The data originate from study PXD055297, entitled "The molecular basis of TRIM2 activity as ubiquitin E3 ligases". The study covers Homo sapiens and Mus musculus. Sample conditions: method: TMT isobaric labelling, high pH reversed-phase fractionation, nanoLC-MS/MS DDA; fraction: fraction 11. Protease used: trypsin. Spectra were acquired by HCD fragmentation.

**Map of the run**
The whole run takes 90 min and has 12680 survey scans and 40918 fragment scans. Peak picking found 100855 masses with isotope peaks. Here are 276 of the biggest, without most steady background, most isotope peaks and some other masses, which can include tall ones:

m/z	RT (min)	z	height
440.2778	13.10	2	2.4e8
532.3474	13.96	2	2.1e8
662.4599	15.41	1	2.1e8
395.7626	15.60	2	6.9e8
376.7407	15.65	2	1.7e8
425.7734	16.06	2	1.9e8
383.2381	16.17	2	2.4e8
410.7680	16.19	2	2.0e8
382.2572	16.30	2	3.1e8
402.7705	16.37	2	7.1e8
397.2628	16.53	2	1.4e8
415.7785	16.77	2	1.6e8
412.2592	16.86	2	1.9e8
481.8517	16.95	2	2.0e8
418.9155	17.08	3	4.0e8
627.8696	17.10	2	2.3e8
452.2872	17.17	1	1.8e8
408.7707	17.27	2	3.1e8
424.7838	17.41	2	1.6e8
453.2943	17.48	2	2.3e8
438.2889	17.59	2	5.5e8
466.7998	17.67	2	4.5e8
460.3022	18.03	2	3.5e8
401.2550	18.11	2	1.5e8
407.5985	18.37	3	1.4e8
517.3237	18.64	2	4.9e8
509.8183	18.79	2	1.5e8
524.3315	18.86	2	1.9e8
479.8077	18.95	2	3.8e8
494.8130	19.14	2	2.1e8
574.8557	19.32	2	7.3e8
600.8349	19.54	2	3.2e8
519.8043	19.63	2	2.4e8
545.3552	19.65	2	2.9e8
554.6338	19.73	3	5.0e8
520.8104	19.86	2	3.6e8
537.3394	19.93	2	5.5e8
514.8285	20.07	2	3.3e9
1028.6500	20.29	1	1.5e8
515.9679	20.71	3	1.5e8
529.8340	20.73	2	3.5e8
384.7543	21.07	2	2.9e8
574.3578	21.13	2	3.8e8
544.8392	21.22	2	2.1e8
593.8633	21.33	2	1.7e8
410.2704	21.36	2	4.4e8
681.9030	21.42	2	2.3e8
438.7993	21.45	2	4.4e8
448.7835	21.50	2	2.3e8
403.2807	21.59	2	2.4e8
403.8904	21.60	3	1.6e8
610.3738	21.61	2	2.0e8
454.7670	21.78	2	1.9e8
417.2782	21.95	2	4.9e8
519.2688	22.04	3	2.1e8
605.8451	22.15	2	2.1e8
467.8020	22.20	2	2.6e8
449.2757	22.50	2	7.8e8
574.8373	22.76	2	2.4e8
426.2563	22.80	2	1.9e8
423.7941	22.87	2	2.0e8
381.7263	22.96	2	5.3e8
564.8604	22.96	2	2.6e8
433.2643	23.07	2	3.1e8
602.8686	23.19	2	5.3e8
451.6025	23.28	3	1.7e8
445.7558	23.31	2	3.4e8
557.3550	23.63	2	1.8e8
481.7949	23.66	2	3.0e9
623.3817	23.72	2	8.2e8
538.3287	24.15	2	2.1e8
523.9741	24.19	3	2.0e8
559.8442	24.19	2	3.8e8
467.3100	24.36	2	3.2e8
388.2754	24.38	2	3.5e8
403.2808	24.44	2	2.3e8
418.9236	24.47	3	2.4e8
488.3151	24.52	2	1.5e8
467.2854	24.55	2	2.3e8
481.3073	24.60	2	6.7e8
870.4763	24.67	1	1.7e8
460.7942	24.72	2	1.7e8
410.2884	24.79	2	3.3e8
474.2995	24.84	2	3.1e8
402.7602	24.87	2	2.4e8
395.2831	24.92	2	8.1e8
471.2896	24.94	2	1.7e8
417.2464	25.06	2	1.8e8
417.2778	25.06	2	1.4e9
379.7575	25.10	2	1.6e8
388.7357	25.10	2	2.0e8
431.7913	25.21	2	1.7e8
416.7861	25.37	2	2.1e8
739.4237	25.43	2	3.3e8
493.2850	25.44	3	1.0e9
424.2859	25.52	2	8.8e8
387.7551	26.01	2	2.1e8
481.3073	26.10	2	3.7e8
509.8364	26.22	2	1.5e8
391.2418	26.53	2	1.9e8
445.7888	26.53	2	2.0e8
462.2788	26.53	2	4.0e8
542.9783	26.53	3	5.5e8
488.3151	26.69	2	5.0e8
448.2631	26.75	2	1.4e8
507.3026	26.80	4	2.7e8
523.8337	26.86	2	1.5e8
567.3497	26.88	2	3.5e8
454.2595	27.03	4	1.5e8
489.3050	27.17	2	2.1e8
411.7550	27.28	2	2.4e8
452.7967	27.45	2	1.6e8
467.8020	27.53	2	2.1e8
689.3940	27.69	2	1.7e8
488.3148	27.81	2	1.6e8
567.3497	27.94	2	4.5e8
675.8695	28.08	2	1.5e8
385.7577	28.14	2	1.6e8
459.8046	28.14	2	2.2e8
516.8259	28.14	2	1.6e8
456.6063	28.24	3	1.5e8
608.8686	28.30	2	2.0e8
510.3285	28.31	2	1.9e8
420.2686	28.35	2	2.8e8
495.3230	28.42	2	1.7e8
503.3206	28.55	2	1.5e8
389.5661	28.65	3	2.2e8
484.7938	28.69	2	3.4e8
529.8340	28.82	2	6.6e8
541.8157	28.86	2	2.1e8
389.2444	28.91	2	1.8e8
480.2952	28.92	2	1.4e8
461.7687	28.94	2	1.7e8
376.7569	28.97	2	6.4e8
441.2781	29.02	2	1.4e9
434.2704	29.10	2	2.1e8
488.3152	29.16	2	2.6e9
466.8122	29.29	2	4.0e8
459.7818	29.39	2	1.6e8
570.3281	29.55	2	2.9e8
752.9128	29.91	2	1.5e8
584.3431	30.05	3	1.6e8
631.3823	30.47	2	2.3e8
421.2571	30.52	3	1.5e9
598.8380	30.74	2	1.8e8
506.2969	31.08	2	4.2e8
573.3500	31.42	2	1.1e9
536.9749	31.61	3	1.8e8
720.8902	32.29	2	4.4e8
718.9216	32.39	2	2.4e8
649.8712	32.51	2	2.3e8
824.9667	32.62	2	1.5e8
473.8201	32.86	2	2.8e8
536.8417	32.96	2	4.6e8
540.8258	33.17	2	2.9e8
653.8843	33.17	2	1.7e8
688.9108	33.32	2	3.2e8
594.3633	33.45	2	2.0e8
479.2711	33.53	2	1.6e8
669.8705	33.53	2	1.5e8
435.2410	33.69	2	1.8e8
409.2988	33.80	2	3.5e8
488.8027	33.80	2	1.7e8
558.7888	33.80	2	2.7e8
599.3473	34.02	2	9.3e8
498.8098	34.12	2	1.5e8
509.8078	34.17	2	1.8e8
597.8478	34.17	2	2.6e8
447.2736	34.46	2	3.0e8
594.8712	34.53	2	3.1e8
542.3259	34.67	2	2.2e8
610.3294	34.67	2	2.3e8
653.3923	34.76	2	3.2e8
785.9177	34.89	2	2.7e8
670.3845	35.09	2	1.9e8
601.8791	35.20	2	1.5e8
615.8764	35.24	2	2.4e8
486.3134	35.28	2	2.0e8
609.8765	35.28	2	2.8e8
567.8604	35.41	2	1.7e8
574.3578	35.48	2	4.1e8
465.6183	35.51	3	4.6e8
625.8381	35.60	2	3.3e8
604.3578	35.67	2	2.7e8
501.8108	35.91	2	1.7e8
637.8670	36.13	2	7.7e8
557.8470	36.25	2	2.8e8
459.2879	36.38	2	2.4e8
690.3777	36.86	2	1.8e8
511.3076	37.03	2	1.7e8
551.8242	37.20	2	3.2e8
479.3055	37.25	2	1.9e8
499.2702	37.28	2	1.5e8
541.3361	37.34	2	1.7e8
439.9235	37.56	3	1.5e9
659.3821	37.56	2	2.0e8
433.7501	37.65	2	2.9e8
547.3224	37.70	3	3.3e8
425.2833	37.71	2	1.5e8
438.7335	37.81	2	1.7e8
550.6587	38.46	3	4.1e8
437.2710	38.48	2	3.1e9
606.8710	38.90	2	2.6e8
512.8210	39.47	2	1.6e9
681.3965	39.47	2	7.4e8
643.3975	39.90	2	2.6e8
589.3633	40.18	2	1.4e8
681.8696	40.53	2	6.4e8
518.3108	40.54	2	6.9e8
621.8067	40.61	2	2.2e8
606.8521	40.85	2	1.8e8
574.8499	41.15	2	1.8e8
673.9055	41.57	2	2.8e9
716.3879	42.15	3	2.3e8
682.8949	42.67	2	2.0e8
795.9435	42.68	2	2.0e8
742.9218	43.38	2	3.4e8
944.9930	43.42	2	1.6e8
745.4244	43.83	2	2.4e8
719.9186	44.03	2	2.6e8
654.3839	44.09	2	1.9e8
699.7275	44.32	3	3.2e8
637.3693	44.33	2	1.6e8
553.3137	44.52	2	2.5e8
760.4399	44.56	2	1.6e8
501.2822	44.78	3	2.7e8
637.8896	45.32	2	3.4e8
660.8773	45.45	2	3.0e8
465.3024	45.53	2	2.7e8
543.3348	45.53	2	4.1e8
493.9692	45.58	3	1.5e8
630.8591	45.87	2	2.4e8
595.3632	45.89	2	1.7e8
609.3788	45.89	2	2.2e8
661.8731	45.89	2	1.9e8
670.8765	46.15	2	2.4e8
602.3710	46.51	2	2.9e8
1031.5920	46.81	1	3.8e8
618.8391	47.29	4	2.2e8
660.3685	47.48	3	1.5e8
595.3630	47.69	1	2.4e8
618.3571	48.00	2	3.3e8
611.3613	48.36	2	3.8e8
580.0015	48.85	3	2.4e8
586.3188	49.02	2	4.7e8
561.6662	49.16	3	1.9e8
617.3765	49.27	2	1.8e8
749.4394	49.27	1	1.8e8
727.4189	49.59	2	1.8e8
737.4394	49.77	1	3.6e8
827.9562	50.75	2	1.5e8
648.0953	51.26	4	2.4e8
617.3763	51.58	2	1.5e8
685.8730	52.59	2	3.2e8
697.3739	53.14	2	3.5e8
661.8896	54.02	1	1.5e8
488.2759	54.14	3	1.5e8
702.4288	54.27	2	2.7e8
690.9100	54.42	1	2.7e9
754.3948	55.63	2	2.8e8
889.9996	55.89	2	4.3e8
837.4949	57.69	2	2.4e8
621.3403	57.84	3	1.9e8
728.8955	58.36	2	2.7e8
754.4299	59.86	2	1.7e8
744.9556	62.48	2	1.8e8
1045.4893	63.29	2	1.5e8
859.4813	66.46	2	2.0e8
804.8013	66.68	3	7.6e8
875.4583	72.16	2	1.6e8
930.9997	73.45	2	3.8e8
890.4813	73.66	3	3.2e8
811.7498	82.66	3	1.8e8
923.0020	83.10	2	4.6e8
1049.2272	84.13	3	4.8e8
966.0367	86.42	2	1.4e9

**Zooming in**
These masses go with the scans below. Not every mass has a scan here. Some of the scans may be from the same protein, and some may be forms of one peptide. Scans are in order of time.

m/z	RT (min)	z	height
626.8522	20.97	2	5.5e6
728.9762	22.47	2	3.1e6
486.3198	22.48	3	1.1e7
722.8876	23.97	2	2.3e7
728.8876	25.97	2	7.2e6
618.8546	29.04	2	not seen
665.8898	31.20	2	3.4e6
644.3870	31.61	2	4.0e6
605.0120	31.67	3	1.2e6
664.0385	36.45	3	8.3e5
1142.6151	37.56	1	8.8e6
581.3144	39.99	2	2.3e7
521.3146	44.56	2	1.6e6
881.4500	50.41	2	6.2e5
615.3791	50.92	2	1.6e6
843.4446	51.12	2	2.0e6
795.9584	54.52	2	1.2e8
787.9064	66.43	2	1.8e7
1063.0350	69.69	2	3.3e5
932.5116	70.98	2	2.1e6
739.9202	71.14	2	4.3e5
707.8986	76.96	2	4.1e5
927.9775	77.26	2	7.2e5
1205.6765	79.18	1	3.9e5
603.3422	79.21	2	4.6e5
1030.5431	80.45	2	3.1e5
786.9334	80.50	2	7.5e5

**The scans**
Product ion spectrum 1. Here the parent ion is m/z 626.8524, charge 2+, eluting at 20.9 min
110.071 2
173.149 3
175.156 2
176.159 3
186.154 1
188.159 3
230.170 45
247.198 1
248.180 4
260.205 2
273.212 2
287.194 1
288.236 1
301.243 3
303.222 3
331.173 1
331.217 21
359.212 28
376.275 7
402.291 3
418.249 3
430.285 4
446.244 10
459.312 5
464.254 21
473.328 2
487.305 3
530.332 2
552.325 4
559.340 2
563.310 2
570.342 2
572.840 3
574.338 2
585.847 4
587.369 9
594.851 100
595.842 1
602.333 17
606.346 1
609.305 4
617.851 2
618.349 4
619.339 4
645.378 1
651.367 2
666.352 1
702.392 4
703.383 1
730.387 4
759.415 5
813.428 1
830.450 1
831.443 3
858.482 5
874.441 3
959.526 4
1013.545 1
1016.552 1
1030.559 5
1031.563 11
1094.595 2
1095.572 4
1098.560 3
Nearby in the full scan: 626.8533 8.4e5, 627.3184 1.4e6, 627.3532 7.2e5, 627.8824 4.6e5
Leading candidate: [TMT6plex]-TVGDQM[Oxidation]K[TMT6plex] (confidence 0.98)
Protein: Pre-mRNA-processing factor 6 (Prpf6, Q91YR7)
Peak identities: y1 = 376.275; y3 = 651.367; b1 = 331.217; b2 = 430.285; b3 = 487.305; b4 = 602.333; b5 = 730.387; y3-64 = 587.369; y5-64 = 759.415; y6-64 = 858.482; b6-64 = 813.428; a1 = 303.222; a2 = 402.291; a3 = 459.312; a4 = 574.338; a5 = 702.392; precursor-64(2+) = 594.851; precursor-18(2+) = 617.851; tag ion = 230.170

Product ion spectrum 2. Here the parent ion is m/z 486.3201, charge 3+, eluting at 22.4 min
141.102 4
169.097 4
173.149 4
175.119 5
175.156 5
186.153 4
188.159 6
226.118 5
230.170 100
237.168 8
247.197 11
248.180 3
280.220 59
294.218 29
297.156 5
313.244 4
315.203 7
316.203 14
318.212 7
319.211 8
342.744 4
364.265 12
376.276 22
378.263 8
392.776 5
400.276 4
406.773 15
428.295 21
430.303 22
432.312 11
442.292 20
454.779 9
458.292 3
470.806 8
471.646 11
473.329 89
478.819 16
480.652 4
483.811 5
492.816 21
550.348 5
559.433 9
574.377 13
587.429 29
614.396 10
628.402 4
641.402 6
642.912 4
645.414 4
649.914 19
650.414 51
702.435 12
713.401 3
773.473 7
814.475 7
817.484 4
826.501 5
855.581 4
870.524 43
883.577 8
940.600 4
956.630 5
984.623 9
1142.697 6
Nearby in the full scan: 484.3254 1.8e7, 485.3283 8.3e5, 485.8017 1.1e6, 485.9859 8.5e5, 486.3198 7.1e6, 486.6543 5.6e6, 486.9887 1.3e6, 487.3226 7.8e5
Leading candidate: [TMT6plex]-K[TMT6plex]PAGATPK[TMT6plex] (confidence 0.99)
Protein: Histone H1.5 (H1-5, P43276)
Peak identities: y1 = 376.276; y2 = 473.329; y2(2+) = 237.168; y3 = 574.377; y4 = 645.414; y5 = 702.435; y6 = 773.473; y7 = 870.524; b1 = 587.429; b1(2+) = 294.218; b2(2+) = 342.744; b3(2+) = 378.263; b4(2+) = 406.773; b5 = 883.577; b5(2+) = 442.292; b6 = 984.623; b6(2+) = 492.816; b6-18(2+) = 483.811; a1 = 559.433; a5 = 855.581; a6 = 956.630; internal-PA-28 = 141.102; internal-PA = 169.097; internal-PAG = 226.118; internal-PAGA = 297.156; tag ion = 230.170

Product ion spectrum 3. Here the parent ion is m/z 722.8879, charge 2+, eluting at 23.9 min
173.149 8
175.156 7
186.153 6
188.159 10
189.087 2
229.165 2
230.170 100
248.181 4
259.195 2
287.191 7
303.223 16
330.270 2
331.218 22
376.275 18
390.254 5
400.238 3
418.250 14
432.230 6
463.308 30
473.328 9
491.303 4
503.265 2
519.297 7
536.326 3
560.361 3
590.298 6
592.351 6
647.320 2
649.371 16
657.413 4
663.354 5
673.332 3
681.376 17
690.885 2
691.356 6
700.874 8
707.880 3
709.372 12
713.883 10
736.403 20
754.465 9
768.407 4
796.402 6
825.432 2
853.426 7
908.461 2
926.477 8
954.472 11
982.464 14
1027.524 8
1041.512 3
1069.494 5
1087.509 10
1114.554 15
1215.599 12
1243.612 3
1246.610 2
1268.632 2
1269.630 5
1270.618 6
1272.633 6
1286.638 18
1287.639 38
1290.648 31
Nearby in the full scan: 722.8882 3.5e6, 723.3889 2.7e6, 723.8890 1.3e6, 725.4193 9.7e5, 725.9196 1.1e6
Leading candidate: [TMT6plex]-TSTW[Trp->Kynurenin]SGESK[TMT6plex] (confidence 0.90)
Protein: Nucleolin (Ncl, P09405)
Peak identities: y1 = 376.275; y2 = 463.308; y3 = 592.351; y4 = 649.371; y5 = 736.403; y6 = 926.477; y7 = 1027.524; y8 = 1114.554; b1 = 331.218; b2 = 418.250; b3 = 519.297; b4 = 709.372; b5 = 796.402; b6 = 853.426; b7 = 982.464; b8 = 1069.494; y6-18 = 908.461; b2-18 = 400.238; b4-18 = 691.356; a1 = 303.223; a2 = 390.254; a3 = 491.303; a4 = 681.376; a5 = 768.407; a6 = 825.432; a7 = 954.472; precursor-18(2+) = 713.883; tag ion = 230.170

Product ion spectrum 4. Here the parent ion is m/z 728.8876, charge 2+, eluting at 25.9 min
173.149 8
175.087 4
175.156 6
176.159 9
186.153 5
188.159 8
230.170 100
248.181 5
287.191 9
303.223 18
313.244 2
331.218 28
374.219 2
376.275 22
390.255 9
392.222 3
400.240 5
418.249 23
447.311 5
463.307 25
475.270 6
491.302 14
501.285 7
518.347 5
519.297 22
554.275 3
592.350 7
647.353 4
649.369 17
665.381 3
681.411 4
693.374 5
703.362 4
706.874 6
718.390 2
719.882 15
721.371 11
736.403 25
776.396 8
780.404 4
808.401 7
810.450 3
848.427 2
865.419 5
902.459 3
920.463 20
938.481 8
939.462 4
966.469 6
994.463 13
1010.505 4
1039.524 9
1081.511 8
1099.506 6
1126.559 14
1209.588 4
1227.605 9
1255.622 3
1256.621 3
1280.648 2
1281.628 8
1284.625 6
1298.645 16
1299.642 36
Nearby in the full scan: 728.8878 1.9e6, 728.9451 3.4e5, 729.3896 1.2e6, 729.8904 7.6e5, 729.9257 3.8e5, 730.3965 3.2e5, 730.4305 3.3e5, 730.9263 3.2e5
Relative to scan 3, this peptide measures about 12.00 Da heavier. Shared peaks include that scan's b1, b2, b3, y1, y2, y3, y4 and y5. Shifted by that mass: that scan's b4 to 721.371, b5 to 808.401, b6 to 865.419, b7 to 994.463, y6 to 938.481.
Leading candidate: [TMT6plex]-TSTW[Oxidation]SGESK[TMT6plex] (confidence 0.90)
Protein: Nucleolin (Ncl, P09405)
Peak identities: y1 = 376.275; y2 = 463.307; y3 = 592.350; y4 = 649.369; y5 = 736.403; y6 = 938.481; y7 = 1039.524; y8 = 1126.559; b1 = 331.218; b2 = 418.249; b3 = 519.297; b4 = 721.371; b5 = 808.401; b6 = 865.419; b7 = 994.463; y5-18 = 718.390; y6-18 = 920.463; b2-18 = 400.240; b3-18 = 501.285; b4-18 = 703.362; a1 = 303.223; a2 = 390.255; a3 = 491.302; a4 = 693.374; a5 = 780.404; a7 = 966.469; precursor-18(2+) = 719.882; tag ion = 230.170

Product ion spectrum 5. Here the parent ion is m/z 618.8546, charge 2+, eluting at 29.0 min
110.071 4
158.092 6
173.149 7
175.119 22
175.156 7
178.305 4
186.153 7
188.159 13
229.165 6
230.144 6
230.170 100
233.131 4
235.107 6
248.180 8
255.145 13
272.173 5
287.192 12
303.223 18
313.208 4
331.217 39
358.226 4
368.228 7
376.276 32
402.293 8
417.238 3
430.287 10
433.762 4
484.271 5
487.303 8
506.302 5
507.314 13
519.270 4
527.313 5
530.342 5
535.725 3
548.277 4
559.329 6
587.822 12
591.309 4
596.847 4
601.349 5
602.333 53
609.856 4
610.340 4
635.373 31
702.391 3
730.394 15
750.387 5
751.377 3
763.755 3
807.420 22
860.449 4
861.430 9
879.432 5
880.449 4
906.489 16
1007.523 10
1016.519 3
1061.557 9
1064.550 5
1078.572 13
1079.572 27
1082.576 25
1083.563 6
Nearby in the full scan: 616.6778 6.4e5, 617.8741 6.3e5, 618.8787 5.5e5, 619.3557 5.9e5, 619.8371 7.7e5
Relative to scan 1, the neutral mass is about 16.00 Da lighter. Shared peaks include scan 1's b1, b2, b3, b4, b5 and y1. Moved by the same mass: that scan's y3 to 635.373.
Leading candidate: [TMT6plex]-TVGDQMK[TMT6plex] (confidence 0.99)
Protein: Pre-mRNA-processing factor 6 (Prpf6, Q91YR7)
Peak identities: y1 = 376.276; y2 = 507.314; y3 = 635.373; y5 = 807.420; y6 = 906.489; b1 = 331.217; b2 = 430.287; b3 = 487.303; b4 = 602.333; b5 = 730.394; b6 = 861.430; a1 = 303.223; a2 = 402.293; precursor-17(2+) = 610.340; tag ion = 230.170

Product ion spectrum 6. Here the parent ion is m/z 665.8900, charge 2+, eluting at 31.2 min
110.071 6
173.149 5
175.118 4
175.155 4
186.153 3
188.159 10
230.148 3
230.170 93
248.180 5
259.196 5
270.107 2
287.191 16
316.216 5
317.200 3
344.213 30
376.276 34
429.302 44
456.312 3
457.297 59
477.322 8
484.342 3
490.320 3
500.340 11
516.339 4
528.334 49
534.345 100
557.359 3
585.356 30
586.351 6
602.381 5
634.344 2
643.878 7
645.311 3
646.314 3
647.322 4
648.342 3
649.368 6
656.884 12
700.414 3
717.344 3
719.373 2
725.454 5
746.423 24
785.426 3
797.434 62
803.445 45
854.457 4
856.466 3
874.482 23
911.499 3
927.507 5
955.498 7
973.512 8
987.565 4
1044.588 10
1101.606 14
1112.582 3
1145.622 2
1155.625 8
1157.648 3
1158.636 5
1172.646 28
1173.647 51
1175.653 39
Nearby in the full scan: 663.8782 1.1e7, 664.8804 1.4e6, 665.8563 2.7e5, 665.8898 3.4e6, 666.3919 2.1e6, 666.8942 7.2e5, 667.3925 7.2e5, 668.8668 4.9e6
Leading candidate: [TMT6plex]-GGLAGPDGTK[TMT6plex] (confidence 0.99)
Protein: E3 ubiquitin-protein ligase HERC2 (Herc2, Q4U2R1)
Peak identities: y1 = 376.276; y2 = 477.322; y3 = 534.345; y4 = 649.368; y5 = 746.423; y6 = 803.445; y7 = 874.482; y8 = 987.565; y9 = 1044.588; b1 = 287.191; b2 = 344.213; b3 = 457.297; b4 = 528.334; b5 = 585.356; b7 = 797.434; b8 = 854.457; b9 = 955.498; y3-18 = 516.339; y7-18 = 856.466; a1 = 259.196; a2 = 316.216; a3 = 429.302; a4 = 500.340; a5 = 557.359; a9 = 927.507; precursor-18(2+) = 656.884; internal-GPD = 270.107; tag ion = 230.170

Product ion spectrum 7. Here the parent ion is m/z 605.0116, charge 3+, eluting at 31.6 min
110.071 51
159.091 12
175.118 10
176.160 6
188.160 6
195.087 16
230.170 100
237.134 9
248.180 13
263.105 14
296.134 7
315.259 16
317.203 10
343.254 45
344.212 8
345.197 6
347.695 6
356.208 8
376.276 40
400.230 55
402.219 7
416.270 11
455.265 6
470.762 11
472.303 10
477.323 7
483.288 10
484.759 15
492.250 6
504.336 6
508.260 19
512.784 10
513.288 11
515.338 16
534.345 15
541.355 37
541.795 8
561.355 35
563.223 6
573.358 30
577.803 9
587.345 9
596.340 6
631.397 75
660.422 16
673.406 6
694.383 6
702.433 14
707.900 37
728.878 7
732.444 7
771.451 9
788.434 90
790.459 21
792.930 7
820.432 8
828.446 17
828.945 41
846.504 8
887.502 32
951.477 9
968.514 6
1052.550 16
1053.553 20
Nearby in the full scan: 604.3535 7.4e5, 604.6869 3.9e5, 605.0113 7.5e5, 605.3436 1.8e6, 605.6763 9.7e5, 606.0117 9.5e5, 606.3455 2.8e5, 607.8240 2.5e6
Leading candidate: [TMT6plex]-SVVTGDVHGTPGTK[TMT6plex] (confidence 0.99)
Protein: E3 ubiquitin-protein ligase HERC2 (Herc2, Q4U2R1)
Peak identities: y1 = 376.276; y2 = 477.323; y3 = 534.345; y4 = 631.397; y5 = 732.444; b1 = 317.203; b2 = 416.270; b3 = 515.338; b5 = 673.406; b6 = 788.434; b7 = 887.502; b8(2+) = 512.784; y6-18 = 771.451; internal-HGT = 296.134; Imm-H = 110.071; tag ion = 230.170; b8(2+) iso1 = 513.288

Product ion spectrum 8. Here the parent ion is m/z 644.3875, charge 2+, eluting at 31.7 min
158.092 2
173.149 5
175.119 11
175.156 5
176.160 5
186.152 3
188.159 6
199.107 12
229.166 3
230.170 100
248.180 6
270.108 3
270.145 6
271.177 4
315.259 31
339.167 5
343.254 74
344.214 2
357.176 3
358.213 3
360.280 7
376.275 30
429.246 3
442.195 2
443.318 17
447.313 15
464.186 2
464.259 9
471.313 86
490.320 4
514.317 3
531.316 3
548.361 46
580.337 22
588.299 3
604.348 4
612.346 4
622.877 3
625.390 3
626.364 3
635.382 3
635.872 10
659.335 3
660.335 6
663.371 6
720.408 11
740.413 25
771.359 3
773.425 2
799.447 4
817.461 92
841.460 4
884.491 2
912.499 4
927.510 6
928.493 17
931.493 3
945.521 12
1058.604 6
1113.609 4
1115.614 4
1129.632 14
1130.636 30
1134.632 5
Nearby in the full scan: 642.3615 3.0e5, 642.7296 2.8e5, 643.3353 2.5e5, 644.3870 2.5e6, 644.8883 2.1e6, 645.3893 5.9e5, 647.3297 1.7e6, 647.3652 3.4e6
Leading candidate: [TMT6plex]-LQPGDTAK[TMT6plex] (confidence 0.99)
Protein: Pre-mRNA-processing factor 6 (Prpf6, Q91YR7)
Peak identities: y1 = 376.275; y2 = 447.313; y3 = 548.361; y5 = 720.408; y6 = 817.461; y7 = 945.521; b1 = 343.254; b2 = 471.313; b4 = 625.390; b5 = 740.413; b6 = 841.460; b7 = 912.499; y6-18 = 799.447; y7-18 = 927.510; y7-17 = 928.493; y7-18(2+) = 464.259; a1 = 315.259; a2 = 443.318; precursor-18(2+) = 635.382; precursor-17(2+) = 635.872; internal-PGD = 270.108; internal-PGDTA = 442.195; tag ion = 230.170

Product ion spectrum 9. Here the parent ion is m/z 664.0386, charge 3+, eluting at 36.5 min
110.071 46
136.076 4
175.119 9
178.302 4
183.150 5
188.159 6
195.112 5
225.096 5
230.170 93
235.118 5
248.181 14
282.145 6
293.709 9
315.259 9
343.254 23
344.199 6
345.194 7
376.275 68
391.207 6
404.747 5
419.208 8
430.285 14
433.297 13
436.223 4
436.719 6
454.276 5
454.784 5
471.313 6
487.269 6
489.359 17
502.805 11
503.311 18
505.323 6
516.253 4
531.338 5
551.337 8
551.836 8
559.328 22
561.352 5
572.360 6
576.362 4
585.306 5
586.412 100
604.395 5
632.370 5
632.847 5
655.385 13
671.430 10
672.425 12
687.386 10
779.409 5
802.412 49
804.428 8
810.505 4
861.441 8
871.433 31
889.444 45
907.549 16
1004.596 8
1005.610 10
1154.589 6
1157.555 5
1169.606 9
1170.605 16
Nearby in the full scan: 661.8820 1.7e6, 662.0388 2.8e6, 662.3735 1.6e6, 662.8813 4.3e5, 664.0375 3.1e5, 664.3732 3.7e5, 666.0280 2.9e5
Leading candidate: [TMT6plex]-LSEQDSPPPSHPLK[TMT6plex] (confidence 0.99)
Protein: Ubiquitin carboxyl-terminal hydrolase 20 (Usp20, Q8C6M1)
Peak identities: y1 = 376.275; y2 = 489.359; y3 = 586.412; y3(2+) = 293.709; y5 = 810.505; y6 = 907.549; y6(2+) = 454.276; y7(2+) = 502.805; y8(2+) = 551.337; b1 = 343.254; b2 = 430.285; b3 = 559.328; b4 = 687.386; b5 = 802.412; b6 = 889.444; b6-18 = 871.433; a1 = 315.259; a3 = 531.338; internal-PP = 195.112; internal-SH = 225.096; internal-HP = 235.118; internal-SPP = 282.145; internal-PPPSH = 516.253; Imm-H = 110.071; tag ion = 230.170; y8(2+) iso1 = 551.836

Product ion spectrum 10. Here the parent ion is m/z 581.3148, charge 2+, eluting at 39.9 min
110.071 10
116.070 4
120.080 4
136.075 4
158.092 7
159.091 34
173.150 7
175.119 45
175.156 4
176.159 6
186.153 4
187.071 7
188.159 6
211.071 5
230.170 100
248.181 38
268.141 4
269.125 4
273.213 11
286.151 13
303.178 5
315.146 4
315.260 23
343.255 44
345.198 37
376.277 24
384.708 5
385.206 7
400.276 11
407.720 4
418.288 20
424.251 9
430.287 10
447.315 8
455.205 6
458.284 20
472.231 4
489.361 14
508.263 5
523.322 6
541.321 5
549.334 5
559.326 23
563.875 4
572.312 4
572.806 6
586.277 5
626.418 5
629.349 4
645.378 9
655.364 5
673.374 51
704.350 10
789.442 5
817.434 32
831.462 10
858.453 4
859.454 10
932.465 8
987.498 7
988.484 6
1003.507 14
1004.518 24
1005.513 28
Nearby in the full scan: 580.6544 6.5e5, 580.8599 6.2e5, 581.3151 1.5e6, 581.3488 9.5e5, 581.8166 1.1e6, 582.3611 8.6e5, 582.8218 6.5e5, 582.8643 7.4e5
Leading candidate: [TMT6plex]-DITNWQR (confidence 0.99)
Protein: Pre-mRNA-processing factor 6 (Prpf6, Q91YR7)
Peak identities: y1 = 175.119; y2 = 303.178; y5 = 704.350; y6 = 817.434; b1 = 345.198; b2 = 458.284; b3 = 559.326; b4 = 673.374; b5 = 859.454; y1-17 = 158.092; y2-17 = 286.151; y3-17 = 472.231; y4-17 = 586.277; b3-18 = 541.321; b4-18 = 655.364; a2 = 430.287; a4 = 645.378; a5 = 831.462; precursor-18(2+) = 572.312; precursor-17(2+) = 572.806; Imm-W = 159.091; tag ion = 230.170

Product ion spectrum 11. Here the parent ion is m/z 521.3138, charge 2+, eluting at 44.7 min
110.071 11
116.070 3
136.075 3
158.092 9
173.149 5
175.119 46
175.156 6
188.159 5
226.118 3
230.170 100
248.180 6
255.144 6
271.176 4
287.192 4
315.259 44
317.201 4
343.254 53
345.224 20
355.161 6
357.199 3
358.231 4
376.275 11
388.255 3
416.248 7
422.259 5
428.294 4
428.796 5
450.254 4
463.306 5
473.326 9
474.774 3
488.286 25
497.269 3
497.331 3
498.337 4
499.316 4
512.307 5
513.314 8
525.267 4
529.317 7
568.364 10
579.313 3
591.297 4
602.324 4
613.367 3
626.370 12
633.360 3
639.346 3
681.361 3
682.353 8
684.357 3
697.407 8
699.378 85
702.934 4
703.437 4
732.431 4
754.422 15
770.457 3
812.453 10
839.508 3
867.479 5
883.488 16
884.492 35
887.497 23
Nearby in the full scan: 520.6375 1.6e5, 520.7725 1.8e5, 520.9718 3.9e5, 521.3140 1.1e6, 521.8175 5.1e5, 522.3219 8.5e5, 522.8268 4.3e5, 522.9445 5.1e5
Leading candidate: [TMT6plex]-IPGAEGLR (confidence 0.99)
Protein: E3 ubiquitin-protein ligase HERC2 (Herc2, Q4U2R1)
Peak identities: y1 = 175.119; y3 = 345.224; y6 = 602.324; y7 = 699.378; b1 = 343.254; b3 = 497.331; b4 = 568.364; b5 = 697.407; b6 = 754.422; y1-17 = 158.092; y2-17 = 271.176; y7-18 = 681.361; y7-17 = 682.353; a1 = 315.259; precursor-18(2+) = 512.307; internal-PGA = 226.118; internal-PGAE = 355.161; internal-PGAEGL = 525.267; tag ion = 230.170

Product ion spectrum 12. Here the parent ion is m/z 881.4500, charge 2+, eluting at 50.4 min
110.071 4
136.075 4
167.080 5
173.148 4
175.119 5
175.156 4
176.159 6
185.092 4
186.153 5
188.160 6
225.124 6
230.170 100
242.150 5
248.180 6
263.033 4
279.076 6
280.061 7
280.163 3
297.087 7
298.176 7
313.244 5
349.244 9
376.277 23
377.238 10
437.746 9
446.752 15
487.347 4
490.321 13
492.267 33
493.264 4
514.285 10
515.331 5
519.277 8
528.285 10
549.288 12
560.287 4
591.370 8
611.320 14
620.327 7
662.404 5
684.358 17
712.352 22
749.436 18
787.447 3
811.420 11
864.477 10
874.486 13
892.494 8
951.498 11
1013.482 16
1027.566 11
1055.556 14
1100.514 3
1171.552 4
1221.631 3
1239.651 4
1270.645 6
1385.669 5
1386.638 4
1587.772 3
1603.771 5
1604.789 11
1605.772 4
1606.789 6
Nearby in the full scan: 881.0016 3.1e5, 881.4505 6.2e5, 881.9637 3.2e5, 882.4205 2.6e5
Leading candidate: [TMT6plex]-FDGYVSDSATNK[TMT6plex] (confidence 0.90)
Protein: Arachidonate--CoA ligase (Slc27a1, Q3TN26)
Peak identities: y1 = 376.277; y2 = 490.321; y3 = 591.370; y4 = 662.404; y5 = 749.436; y7 = 951.498; y10 = 1270.645; y11 = 1385.669; b1 = 377.238; b2 = 492.267; b3 = 549.288; b4 = 712.352; b5 = 811.420; b7 = 1013.482; b8 = 1100.514; b9 = 1171.552; b11 = 1386.638; a1 = 349.244; a4 = 684.358; Imm-Y = 136.075; tag ion = 230.170

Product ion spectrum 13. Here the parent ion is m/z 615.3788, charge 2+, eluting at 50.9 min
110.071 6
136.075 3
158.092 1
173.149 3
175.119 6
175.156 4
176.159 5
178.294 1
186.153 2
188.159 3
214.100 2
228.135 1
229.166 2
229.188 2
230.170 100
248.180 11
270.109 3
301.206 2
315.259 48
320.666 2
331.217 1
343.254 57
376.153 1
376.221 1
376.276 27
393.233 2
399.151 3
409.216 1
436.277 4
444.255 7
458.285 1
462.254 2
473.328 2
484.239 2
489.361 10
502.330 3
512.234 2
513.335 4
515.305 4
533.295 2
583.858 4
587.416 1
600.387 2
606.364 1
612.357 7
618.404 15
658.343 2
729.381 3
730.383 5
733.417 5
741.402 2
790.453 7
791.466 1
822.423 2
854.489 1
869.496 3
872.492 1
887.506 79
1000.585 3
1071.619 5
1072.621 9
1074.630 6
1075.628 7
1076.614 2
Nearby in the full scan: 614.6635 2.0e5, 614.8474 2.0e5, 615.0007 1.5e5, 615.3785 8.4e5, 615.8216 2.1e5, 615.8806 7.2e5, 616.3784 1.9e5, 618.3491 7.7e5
Leading candidate: [TMT6plex]-IPGDELK[TMT6plex] (confidence 0.99)
Protein: E3 ubiquitin-protein ligase HERC2 (Herc2, Q4U2R1)
Peak identities: y1 = 376.276; y2 = 489.361; y3 = 618.404; y5 = 790.453; y6 = 887.506; y6(2+) = 444.255; b1 = 343.254; b4 = 612.357; b5 = 741.402; b6 = 854.489; y3-18 = 600.387; y6-18 = 869.496; a1 = 315.259; internal-PGD = 270.109; internal-PGDE = 399.151; internal-PGDEL = 512.234; tag ion = 230.170

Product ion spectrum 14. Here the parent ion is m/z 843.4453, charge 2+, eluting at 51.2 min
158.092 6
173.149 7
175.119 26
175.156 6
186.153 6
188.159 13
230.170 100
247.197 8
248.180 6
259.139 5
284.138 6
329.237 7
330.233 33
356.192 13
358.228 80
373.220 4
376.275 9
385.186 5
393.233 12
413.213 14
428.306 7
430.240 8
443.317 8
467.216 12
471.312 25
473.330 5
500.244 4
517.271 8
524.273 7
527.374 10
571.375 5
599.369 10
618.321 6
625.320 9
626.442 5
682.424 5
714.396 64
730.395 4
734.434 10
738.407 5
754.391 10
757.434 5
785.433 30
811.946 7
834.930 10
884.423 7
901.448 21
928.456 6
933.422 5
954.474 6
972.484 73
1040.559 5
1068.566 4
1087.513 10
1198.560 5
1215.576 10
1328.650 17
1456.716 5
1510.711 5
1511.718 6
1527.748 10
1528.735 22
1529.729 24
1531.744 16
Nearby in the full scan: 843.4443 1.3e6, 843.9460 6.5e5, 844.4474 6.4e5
Leading candidate: [TMT6plex]-QLQDAPWTSGPTR (confidence 0.99)
Protein: E3 ubiquitin-protein ligase TRIM56 (Trim56, Q80VI1)
Peak identities: y1 = 175.119; y3 = 373.220; y4 = 430.240; y5 = 517.271; y6 = 618.321; y8 = 901.448; y9 = 972.484; y10 = 1087.513; y11 = 1215.576; y12 = 1328.650; b1 = 358.228; b2 = 471.312; b3 = 599.369; b4 = 714.396; b5 = 785.433; b7 = 1068.566; y1-17 = 158.092; y2-17 = 259.139; y3-17 = 356.192; y4-17 = 413.213; y5-17 = 500.244; y8-17 = 884.423; y9-18 = 954.474; a1 = 330.233; a2 = 443.317; a3 = 571.375; a5 = 757.434; precursor-17(2+) = 834.930; internal-PW = 284.138; internal-PWT = 385.186; tag ion = 230.170

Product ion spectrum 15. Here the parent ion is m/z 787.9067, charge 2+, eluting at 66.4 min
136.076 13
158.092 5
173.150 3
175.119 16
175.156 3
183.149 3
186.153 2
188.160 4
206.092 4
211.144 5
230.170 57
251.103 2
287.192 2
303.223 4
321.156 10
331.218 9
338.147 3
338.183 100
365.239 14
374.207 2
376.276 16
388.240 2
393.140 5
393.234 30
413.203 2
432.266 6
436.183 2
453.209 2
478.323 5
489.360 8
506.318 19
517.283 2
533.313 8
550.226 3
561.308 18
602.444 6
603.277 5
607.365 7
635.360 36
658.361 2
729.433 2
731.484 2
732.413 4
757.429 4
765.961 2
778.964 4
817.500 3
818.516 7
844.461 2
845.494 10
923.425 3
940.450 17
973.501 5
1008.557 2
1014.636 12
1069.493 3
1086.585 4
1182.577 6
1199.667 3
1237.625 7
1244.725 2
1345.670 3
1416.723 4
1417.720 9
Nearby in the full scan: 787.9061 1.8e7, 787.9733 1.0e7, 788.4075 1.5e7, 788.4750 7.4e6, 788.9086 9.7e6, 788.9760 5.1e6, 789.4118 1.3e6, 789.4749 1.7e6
Leading candidate: [TMT6plex]-YLEPLYNDYR (confidence 0.99)
Protein: Pre-mRNA-splicing factor 38A (Prpf38a, Q4FK66)
Peak identities: y1 = 175.119; y2 = 338.183; y3 = 453.209; y7 = 940.450; y8 = 1069.493; y9 = 1182.577; b1 = 393.234; b2 = 506.318; b3 = 635.360; b4 = 732.413; b5 = 845.494; b6 = 1008.557; b8 = 1237.625; y1-17 = 158.092; y2-17 = 321.156; y3-17 = 436.183; y4-17 = 550.226; y7-17 = 923.425; a1 = 365.239; a2 = 478.323; a3 = 607.365; a5 = 817.500; internal-PL-28 = 183.149; internal-PL = 211.144; internal-PLY = 374.207; internal-YND = 393.140; internal-PLYND = 603.277; Imm-Y = 136.076; tag ion = 230.170
Likely interfering peptide: [TMT6plex]-TTEPVSELLK[TMT6plex], 2+, precursor 787.97. Ions: y1 = 376.276; b2 = 432.266; y2 = 489.360; b3 = 561.308; y3 = 602.444; b4 = 658.361; y4 = 731.484; b5 = 757.429; y5 = 818.516; b6 = 844.461; b7 = 973.501; y7 = 1014.636; b8 = 1086.585; b9 = 1199.667; y9 = 1244.725

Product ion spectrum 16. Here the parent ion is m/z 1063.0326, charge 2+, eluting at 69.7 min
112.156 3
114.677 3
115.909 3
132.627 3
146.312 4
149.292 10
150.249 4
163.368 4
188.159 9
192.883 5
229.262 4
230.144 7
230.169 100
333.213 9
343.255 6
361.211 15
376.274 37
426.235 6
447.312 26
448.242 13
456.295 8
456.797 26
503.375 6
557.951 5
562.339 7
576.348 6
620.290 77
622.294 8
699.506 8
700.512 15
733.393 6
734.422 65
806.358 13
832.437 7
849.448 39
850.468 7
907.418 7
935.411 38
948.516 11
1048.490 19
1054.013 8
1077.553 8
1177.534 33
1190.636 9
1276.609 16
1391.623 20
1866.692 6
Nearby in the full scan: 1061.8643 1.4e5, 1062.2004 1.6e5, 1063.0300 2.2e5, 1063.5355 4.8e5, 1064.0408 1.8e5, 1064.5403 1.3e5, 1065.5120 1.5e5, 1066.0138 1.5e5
Leading candidate: [TMT6plex]-MSGDWELEVN[Deamidated]GTEAK[TMT6plex] (confidence 0.99)
Protein: Complement component 1 Q subcomponent-binding protein, mitochondrial (C1qbp, O35658)
Peak identities: y1 = 376.274; y2 = 447.312; y3 = 576.348; y5 = 734.422; y6 = 849.448; y7 = 948.516; y8 = 1077.553; y9 = 1190.636; b1 = 361.211; b2 = 448.242; b4 = 620.290; b5 = 806.358; b6 = 935.411; b7 = 1048.490; b8 = 1177.534; b9 = 1276.609; b10 = 1391.623; a1 = 333.213; a6 = 907.418; precursor-18(2+) = 1054.013; tag ion = 230.169

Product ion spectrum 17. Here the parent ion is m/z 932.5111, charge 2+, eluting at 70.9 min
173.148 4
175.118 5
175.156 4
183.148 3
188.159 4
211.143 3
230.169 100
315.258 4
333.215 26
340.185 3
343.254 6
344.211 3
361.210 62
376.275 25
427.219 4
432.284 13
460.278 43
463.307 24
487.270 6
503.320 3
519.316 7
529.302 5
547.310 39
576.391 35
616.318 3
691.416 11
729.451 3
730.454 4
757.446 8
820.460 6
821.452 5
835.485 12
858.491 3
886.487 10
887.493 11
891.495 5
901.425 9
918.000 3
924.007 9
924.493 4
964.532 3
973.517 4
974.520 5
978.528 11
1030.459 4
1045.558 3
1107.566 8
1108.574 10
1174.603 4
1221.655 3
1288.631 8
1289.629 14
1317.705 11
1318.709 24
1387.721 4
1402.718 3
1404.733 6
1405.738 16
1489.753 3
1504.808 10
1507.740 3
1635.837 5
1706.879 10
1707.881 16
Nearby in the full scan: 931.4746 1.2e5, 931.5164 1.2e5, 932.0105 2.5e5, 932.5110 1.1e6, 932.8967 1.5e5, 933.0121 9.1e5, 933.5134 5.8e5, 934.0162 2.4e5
Leading candidate: [TMT6plex]-MVSPIESAEDLSK[TMT6plex] (confidence 0.99)
Protein: Glutamate receptor 2 (Gria2, P23819)
Peak identities: y1 = 376.275; y2 = 463.307; y3 = 576.391; y4 = 691.416; y5 = 820.460; y6 = 891.495; y7 = 978.528; y8 = 1107.566; y10 = 1317.705; y11 = 1404.733; b1 = 361.210; b2 = 460.278; b3 = 547.310; b5 = 757.446; b6 = 886.487; b7 = 973.517; b10 = 1288.631; y11-17 = 1387.721; b3-18 = 529.302; a1 = 333.215; a2 = 432.284; a3 = 519.316; a5 = 729.451; a6 = 858.491; internal-PI-28 = 183.148; internal-PI = 211.143; internal-PIE = 340.185; internal-SPIE = 427.219; tag ion = 230.169; b6 iso1 = 887.493; b7 iso1 = 974.520; y8 iso1 = 1108.574

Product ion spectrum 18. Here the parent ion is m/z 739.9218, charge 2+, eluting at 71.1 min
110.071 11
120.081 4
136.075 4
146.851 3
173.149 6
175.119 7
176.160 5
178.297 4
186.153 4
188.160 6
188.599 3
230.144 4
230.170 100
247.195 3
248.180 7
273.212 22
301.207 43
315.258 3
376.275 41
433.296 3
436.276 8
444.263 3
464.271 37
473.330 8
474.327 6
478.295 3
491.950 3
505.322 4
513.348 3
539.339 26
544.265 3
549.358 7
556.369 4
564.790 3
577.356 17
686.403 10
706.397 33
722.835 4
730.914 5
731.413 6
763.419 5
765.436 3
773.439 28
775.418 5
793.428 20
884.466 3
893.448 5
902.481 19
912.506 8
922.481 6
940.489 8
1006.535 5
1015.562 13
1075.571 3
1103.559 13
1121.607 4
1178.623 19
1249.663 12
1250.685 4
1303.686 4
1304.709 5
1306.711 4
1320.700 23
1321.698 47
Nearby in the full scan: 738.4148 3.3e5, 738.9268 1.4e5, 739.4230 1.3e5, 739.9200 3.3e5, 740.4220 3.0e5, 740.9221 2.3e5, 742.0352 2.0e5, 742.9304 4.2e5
Leading candidate: [TMT6plex]-AYLESFYK[TMT6plex] (confidence 0.99)
Protein: V-type proton ATPase subunit d 1 (Atp6v0d1, P51863)
Peak identities: y1 = 376.275; y2 = 539.339; y3 = 686.403; y4 = 773.439; y5 = 902.481; y6 = 1015.562; y7 = 1178.623; b1 = 301.207; b2 = 464.271; b3 = 577.356; b4 = 706.397; b5 = 793.428; b6 = 940.489; b7 = 1103.559; y5-18 = 884.466; b5-18 = 775.418; b6-18 = 922.481; a1 = 273.212; a2 = 436.276; a3 = 549.358; a5 = 765.436; a6 = 912.506; a7 = 1075.571; precursor-18(2+) = 730.914; Imm-F = 120.081; Imm-Y = 136.075; tag ion = 230.170; precursor-18(2+) iso1 = 731.413

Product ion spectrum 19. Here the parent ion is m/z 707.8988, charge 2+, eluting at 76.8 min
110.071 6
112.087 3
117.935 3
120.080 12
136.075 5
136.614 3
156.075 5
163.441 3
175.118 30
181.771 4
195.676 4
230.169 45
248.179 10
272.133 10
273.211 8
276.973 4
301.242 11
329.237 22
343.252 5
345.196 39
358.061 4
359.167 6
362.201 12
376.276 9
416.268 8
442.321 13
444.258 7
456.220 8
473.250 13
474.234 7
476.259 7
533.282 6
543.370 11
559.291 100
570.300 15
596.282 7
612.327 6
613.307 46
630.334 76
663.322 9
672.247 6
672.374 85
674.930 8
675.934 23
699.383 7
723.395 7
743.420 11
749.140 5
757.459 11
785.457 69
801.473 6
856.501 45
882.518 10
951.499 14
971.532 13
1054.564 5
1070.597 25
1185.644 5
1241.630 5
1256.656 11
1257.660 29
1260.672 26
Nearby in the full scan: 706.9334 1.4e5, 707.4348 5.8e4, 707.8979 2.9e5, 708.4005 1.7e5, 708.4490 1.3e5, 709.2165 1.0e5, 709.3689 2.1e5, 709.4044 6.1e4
Leading candidate: [TMT6plex]-DVDLIPPFNR (confidence 0.99)
Protein: E3 ubiquitin-protein ligase HERC2 (Herc2, Q4U2R1) (or a close relative)
Peak identities: y1 = 175.118; y4 = 533.282; y5 = 630.334; y6 = 743.420; y7 = 856.501; y8 = 971.532; y9 = 1070.597; b1 = 345.196; b3 = 559.291; b4 = 672.374; b5 = 785.457; b6 = 882.518; y2-17 = 272.133; y5-17 = 613.307; a2 = 416.268; a5 = 757.459; precursor-17(2+) = 699.383; internal-PFN = 359.167; internal-PPFN = 456.220; Imm-R-17 = 112.087; Imm-F = 120.080; tag ion = 230.169

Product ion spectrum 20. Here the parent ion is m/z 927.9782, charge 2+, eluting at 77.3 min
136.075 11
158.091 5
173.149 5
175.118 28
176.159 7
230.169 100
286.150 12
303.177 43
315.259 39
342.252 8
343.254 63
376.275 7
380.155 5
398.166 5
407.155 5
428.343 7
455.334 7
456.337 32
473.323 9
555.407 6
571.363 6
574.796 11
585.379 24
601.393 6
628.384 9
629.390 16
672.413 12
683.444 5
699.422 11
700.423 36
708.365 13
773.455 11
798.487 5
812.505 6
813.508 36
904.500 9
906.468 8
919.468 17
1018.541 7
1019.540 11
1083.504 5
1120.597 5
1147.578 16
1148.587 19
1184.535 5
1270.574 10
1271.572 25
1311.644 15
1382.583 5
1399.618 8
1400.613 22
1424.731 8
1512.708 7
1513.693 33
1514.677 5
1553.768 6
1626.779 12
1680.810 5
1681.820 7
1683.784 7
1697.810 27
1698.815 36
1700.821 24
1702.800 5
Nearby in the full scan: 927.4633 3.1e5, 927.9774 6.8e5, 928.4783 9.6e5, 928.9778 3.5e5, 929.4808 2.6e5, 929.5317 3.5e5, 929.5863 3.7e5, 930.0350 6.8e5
Leading candidate: [TMT6plex]-LLESTMNEYIEQR (confidence 0.99)
Protein: Glutamate receptor 2 (Gria2, P23819) (or a close relative)
Peak identities: y1 = 175.118; y2 = 303.177; y5 = 708.365; y10 = 1270.574; y11 = 1399.618; y12 = 1512.708; b1 = 343.254; b2 = 456.337; b3 = 585.379; b4 = 672.413; b5 = 773.455; b6 = 904.500; b7 = 1018.541; b8 = 1147.578; y1-17 = 158.091; y2-17 = 286.150; y11-17 = 1382.583; a1 = 315.259; a2 = 428.343; precursor-17(2+) = 919.468; internal-NEY = 407.155; Imm-Y = 136.075; tag ion = 230.169; b8 iso1 = 1148.587

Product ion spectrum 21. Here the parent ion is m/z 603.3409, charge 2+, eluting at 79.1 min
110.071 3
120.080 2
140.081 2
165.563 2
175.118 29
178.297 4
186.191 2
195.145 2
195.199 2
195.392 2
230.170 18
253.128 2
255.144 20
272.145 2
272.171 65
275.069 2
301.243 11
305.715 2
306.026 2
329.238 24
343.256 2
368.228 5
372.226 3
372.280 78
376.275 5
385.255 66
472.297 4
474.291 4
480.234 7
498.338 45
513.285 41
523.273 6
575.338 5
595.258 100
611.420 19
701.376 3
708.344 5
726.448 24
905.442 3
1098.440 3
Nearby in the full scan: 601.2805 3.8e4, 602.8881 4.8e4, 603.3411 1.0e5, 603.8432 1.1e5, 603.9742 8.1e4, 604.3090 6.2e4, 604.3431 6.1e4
Leading candidate: [TMT6plex]-VC[Trioxidation]DIILPR (confidence 0.90)
Protein: Pre-mRNA-splicing factor 38A (Prpf38a, Q4FK66)
Peak identities: y1 = 175.118; y2 = 272.171; y3 = 385.255; y4 = 498.338; y5 = 611.420; y6 = 726.448; b1 = 329.238; b2 = 480.234; b3 = 595.258; b4 = 708.344; y2-17 = 255.144; y3-17 = 368.228; a1 = 301.243; tag ion = 230.170

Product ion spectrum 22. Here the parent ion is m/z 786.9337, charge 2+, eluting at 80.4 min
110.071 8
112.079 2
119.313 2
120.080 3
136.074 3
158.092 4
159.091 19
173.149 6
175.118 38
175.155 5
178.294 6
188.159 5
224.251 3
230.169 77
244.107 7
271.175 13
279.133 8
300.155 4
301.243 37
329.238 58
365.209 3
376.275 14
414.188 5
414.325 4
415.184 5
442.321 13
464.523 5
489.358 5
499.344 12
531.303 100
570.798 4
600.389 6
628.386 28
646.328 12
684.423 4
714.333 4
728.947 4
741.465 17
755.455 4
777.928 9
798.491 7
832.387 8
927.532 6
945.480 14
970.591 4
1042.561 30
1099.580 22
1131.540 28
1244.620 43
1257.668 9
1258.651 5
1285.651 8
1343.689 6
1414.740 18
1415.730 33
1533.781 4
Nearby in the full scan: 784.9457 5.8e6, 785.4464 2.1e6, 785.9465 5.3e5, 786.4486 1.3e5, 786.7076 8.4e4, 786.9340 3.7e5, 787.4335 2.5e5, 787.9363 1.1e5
Leading candidate: [TMT6plex]-VIGELGEDGWIR (confidence 0.99)
Protein: E3 ubiquitin-protein ligase HERC2 (Herc2, Q4U2R1) (or a close relative)
Peak identities: y1 = 175.118; y4 = 531.303; y5 = 646.328; y7 = 832.387; y8 = 945.480; y10 = 1131.540; y11 = 1244.620; b1 = 329.238; b2 = 442.321; b3 = 499.344; b4 = 628.386; b5 = 741.465; b6 = 798.491; b7 = 927.532; b8 = 1042.561; b9 = 1099.580; b10 = 1285.651; y1-17 = 158.092; y2-17 = 271.175; a1 = 301.243; a2 = 414.325; a4 = 600.389; a10 = 1257.668; precursor-18(2+) = 777.928; internal-GW = 244.107; internal-IGE = 300.155; internal-LGED = 415.184; Imm-W = 159.091; tag ion = 230.169

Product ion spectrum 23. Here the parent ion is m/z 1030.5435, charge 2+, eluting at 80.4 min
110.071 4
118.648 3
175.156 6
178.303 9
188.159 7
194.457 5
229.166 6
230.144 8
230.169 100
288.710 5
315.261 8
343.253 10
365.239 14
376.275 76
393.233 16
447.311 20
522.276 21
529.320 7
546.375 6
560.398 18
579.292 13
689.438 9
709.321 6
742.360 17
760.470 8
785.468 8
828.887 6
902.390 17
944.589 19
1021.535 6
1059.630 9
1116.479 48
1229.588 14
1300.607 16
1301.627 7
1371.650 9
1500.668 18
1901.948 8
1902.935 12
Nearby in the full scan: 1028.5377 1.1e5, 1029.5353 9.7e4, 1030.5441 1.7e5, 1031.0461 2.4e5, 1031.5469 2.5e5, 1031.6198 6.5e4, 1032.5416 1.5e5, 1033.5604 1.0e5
Leading candidate: [TMT6plex]-YEGYC[Carbamidomethyl]VDLAAEIAK[TMT6plex] (confidence 0.99)
Protein: Glutamate receptor 2 (Gria2, P23819)
Peak identities: y1 = 376.275; y2 = 447.311; y3 = 560.398; y4 = 689.438; y5 = 760.470; y7 = 944.589; y8 = 1059.630; b1 = 393.233; b2 = 522.276; b3 = 579.292; b4 = 742.360; b5 = 902.390; b7 = 1116.479; b8 = 1229.588; b9 = 1300.607; b10 = 1371.650; b11 = 1500.668; a1 = 365.239; precursor-18(2+) = 1021.535; tag ion = 230.169

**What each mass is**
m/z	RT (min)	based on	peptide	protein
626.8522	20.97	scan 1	[TMT6plex]-TVGDQM[Oxidation]K[TMT6plex]	Prpf6
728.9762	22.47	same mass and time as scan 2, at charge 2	[TMT6plex]-K[TMT6plex]PAGATPK[TMT6plex]	H1-5
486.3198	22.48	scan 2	[TMT6plex]-K[TMT6plex]PAGATPK[TMT6plex]	H1-5
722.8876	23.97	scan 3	[TMT6plex]-TSTW[Trp->Kynurenin]SGESK[TMT6plex]	Ncl
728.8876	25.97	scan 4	[TMT6plex]-TSTW[Oxidation]SGESK[TMT6plex]	Ncl
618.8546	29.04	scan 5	[TMT6plex]-TVGDQMK[TMT6plex]	Prpf6
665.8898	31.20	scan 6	[TMT6plex]-GGLAGPDGTK[TMT6plex]	Herc2
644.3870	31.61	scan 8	[TMT6plex]-LQPGDTAK[TMT6plex]	Prpf6
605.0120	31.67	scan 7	[TMT6plex]-SVVTGDVHGTPGTK[TMT6plex]	Herc2
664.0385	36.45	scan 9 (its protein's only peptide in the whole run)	[TMT6plex]-LSEQDSPPPSHPLK[TMT6plex]	Usp20 (rests on one peptide)
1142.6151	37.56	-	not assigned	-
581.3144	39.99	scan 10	[TMT6plex]-DITNWQR	Prpf6
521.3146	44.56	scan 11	[TMT6plex]-IPGAEGLR	Herc2
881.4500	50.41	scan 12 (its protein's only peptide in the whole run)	[TMT6plex]-FDGYVSDSATNK[TMT6plex]	Slc27a1 (rests on one peptide)
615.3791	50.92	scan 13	[TMT6plex]-IPGDELK[TMT6plex]	Herc2
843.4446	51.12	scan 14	[TMT6plex]-QLQDAPWTSGPTR	Trim56
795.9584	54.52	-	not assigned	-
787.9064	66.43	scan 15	[TMT6plex]-YLEPLYNDYR	Prpf38a
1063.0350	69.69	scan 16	[TMT6plex]-MSGDWELEVN[Deamidated]GTEAK[TMT6plex]	C1qbp
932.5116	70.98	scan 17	[TMT6plex]-MVSPIESAEDLSK[TMT6plex]	Gria2
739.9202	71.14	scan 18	[TMT6plex]-AYLESFYK[TMT6plex]	Atp6v0d1
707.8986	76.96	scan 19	[TMT6plex]-DVDLIPPFNR	Herc2 (or a close relative)
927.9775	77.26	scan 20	[TMT6plex]-LLESTMNEYIEQR	Gria2 (or a close relative)
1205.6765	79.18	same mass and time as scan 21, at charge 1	[TMT6plex]-VC[Trioxidation]DIILPR	Prpf38a
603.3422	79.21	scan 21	[TMT6plex]-VC[Trioxidation]DIILPR	Prpf38a
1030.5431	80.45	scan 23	[TMT6plex]-YEGYC[Carbamidomethyl]VDLAAEIAK[TMT6plex]	Gria2
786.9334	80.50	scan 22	[TMT6plex]-VIGELGEDGWIR	Herc2 (or a close relative)

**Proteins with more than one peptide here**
- Scans 1, 5, 8 and 10: 3 peptides of Pre-mRNA-processing factor 6 (Prpf6, Q91YR7). These scans cover residues 55-61, 352-359 and 918-924 of its 941 residues.
- Scans 6, 7, 11, 13, 19 and 22: 6 peptides of E3 ubiquitin-protein ligase HERC2 (Herc2, Q4U2R1). These scans cover residues 264-277, 1717-1726, 1895-1906, 3634-3641, 3684-3690 and 4434-4443 of its 4836 residues. 2 of the peptides could also come from a close relative.
- Scans 15 and 21: 2 peptides of Pre-mRNA-splicing factor 38A (Prpf38a, Q4FK66). These scans cover residues 119-128 and 157-164 of its 312 residues.
- Scans 17, 20 and 23: 3 peptides of Glutamate receptor 2 (Gria2, P23819). These scans cover residues 442-455, 650-662 and 724-736 of its 883 residues. 1 of the peptides could also come from a close relative.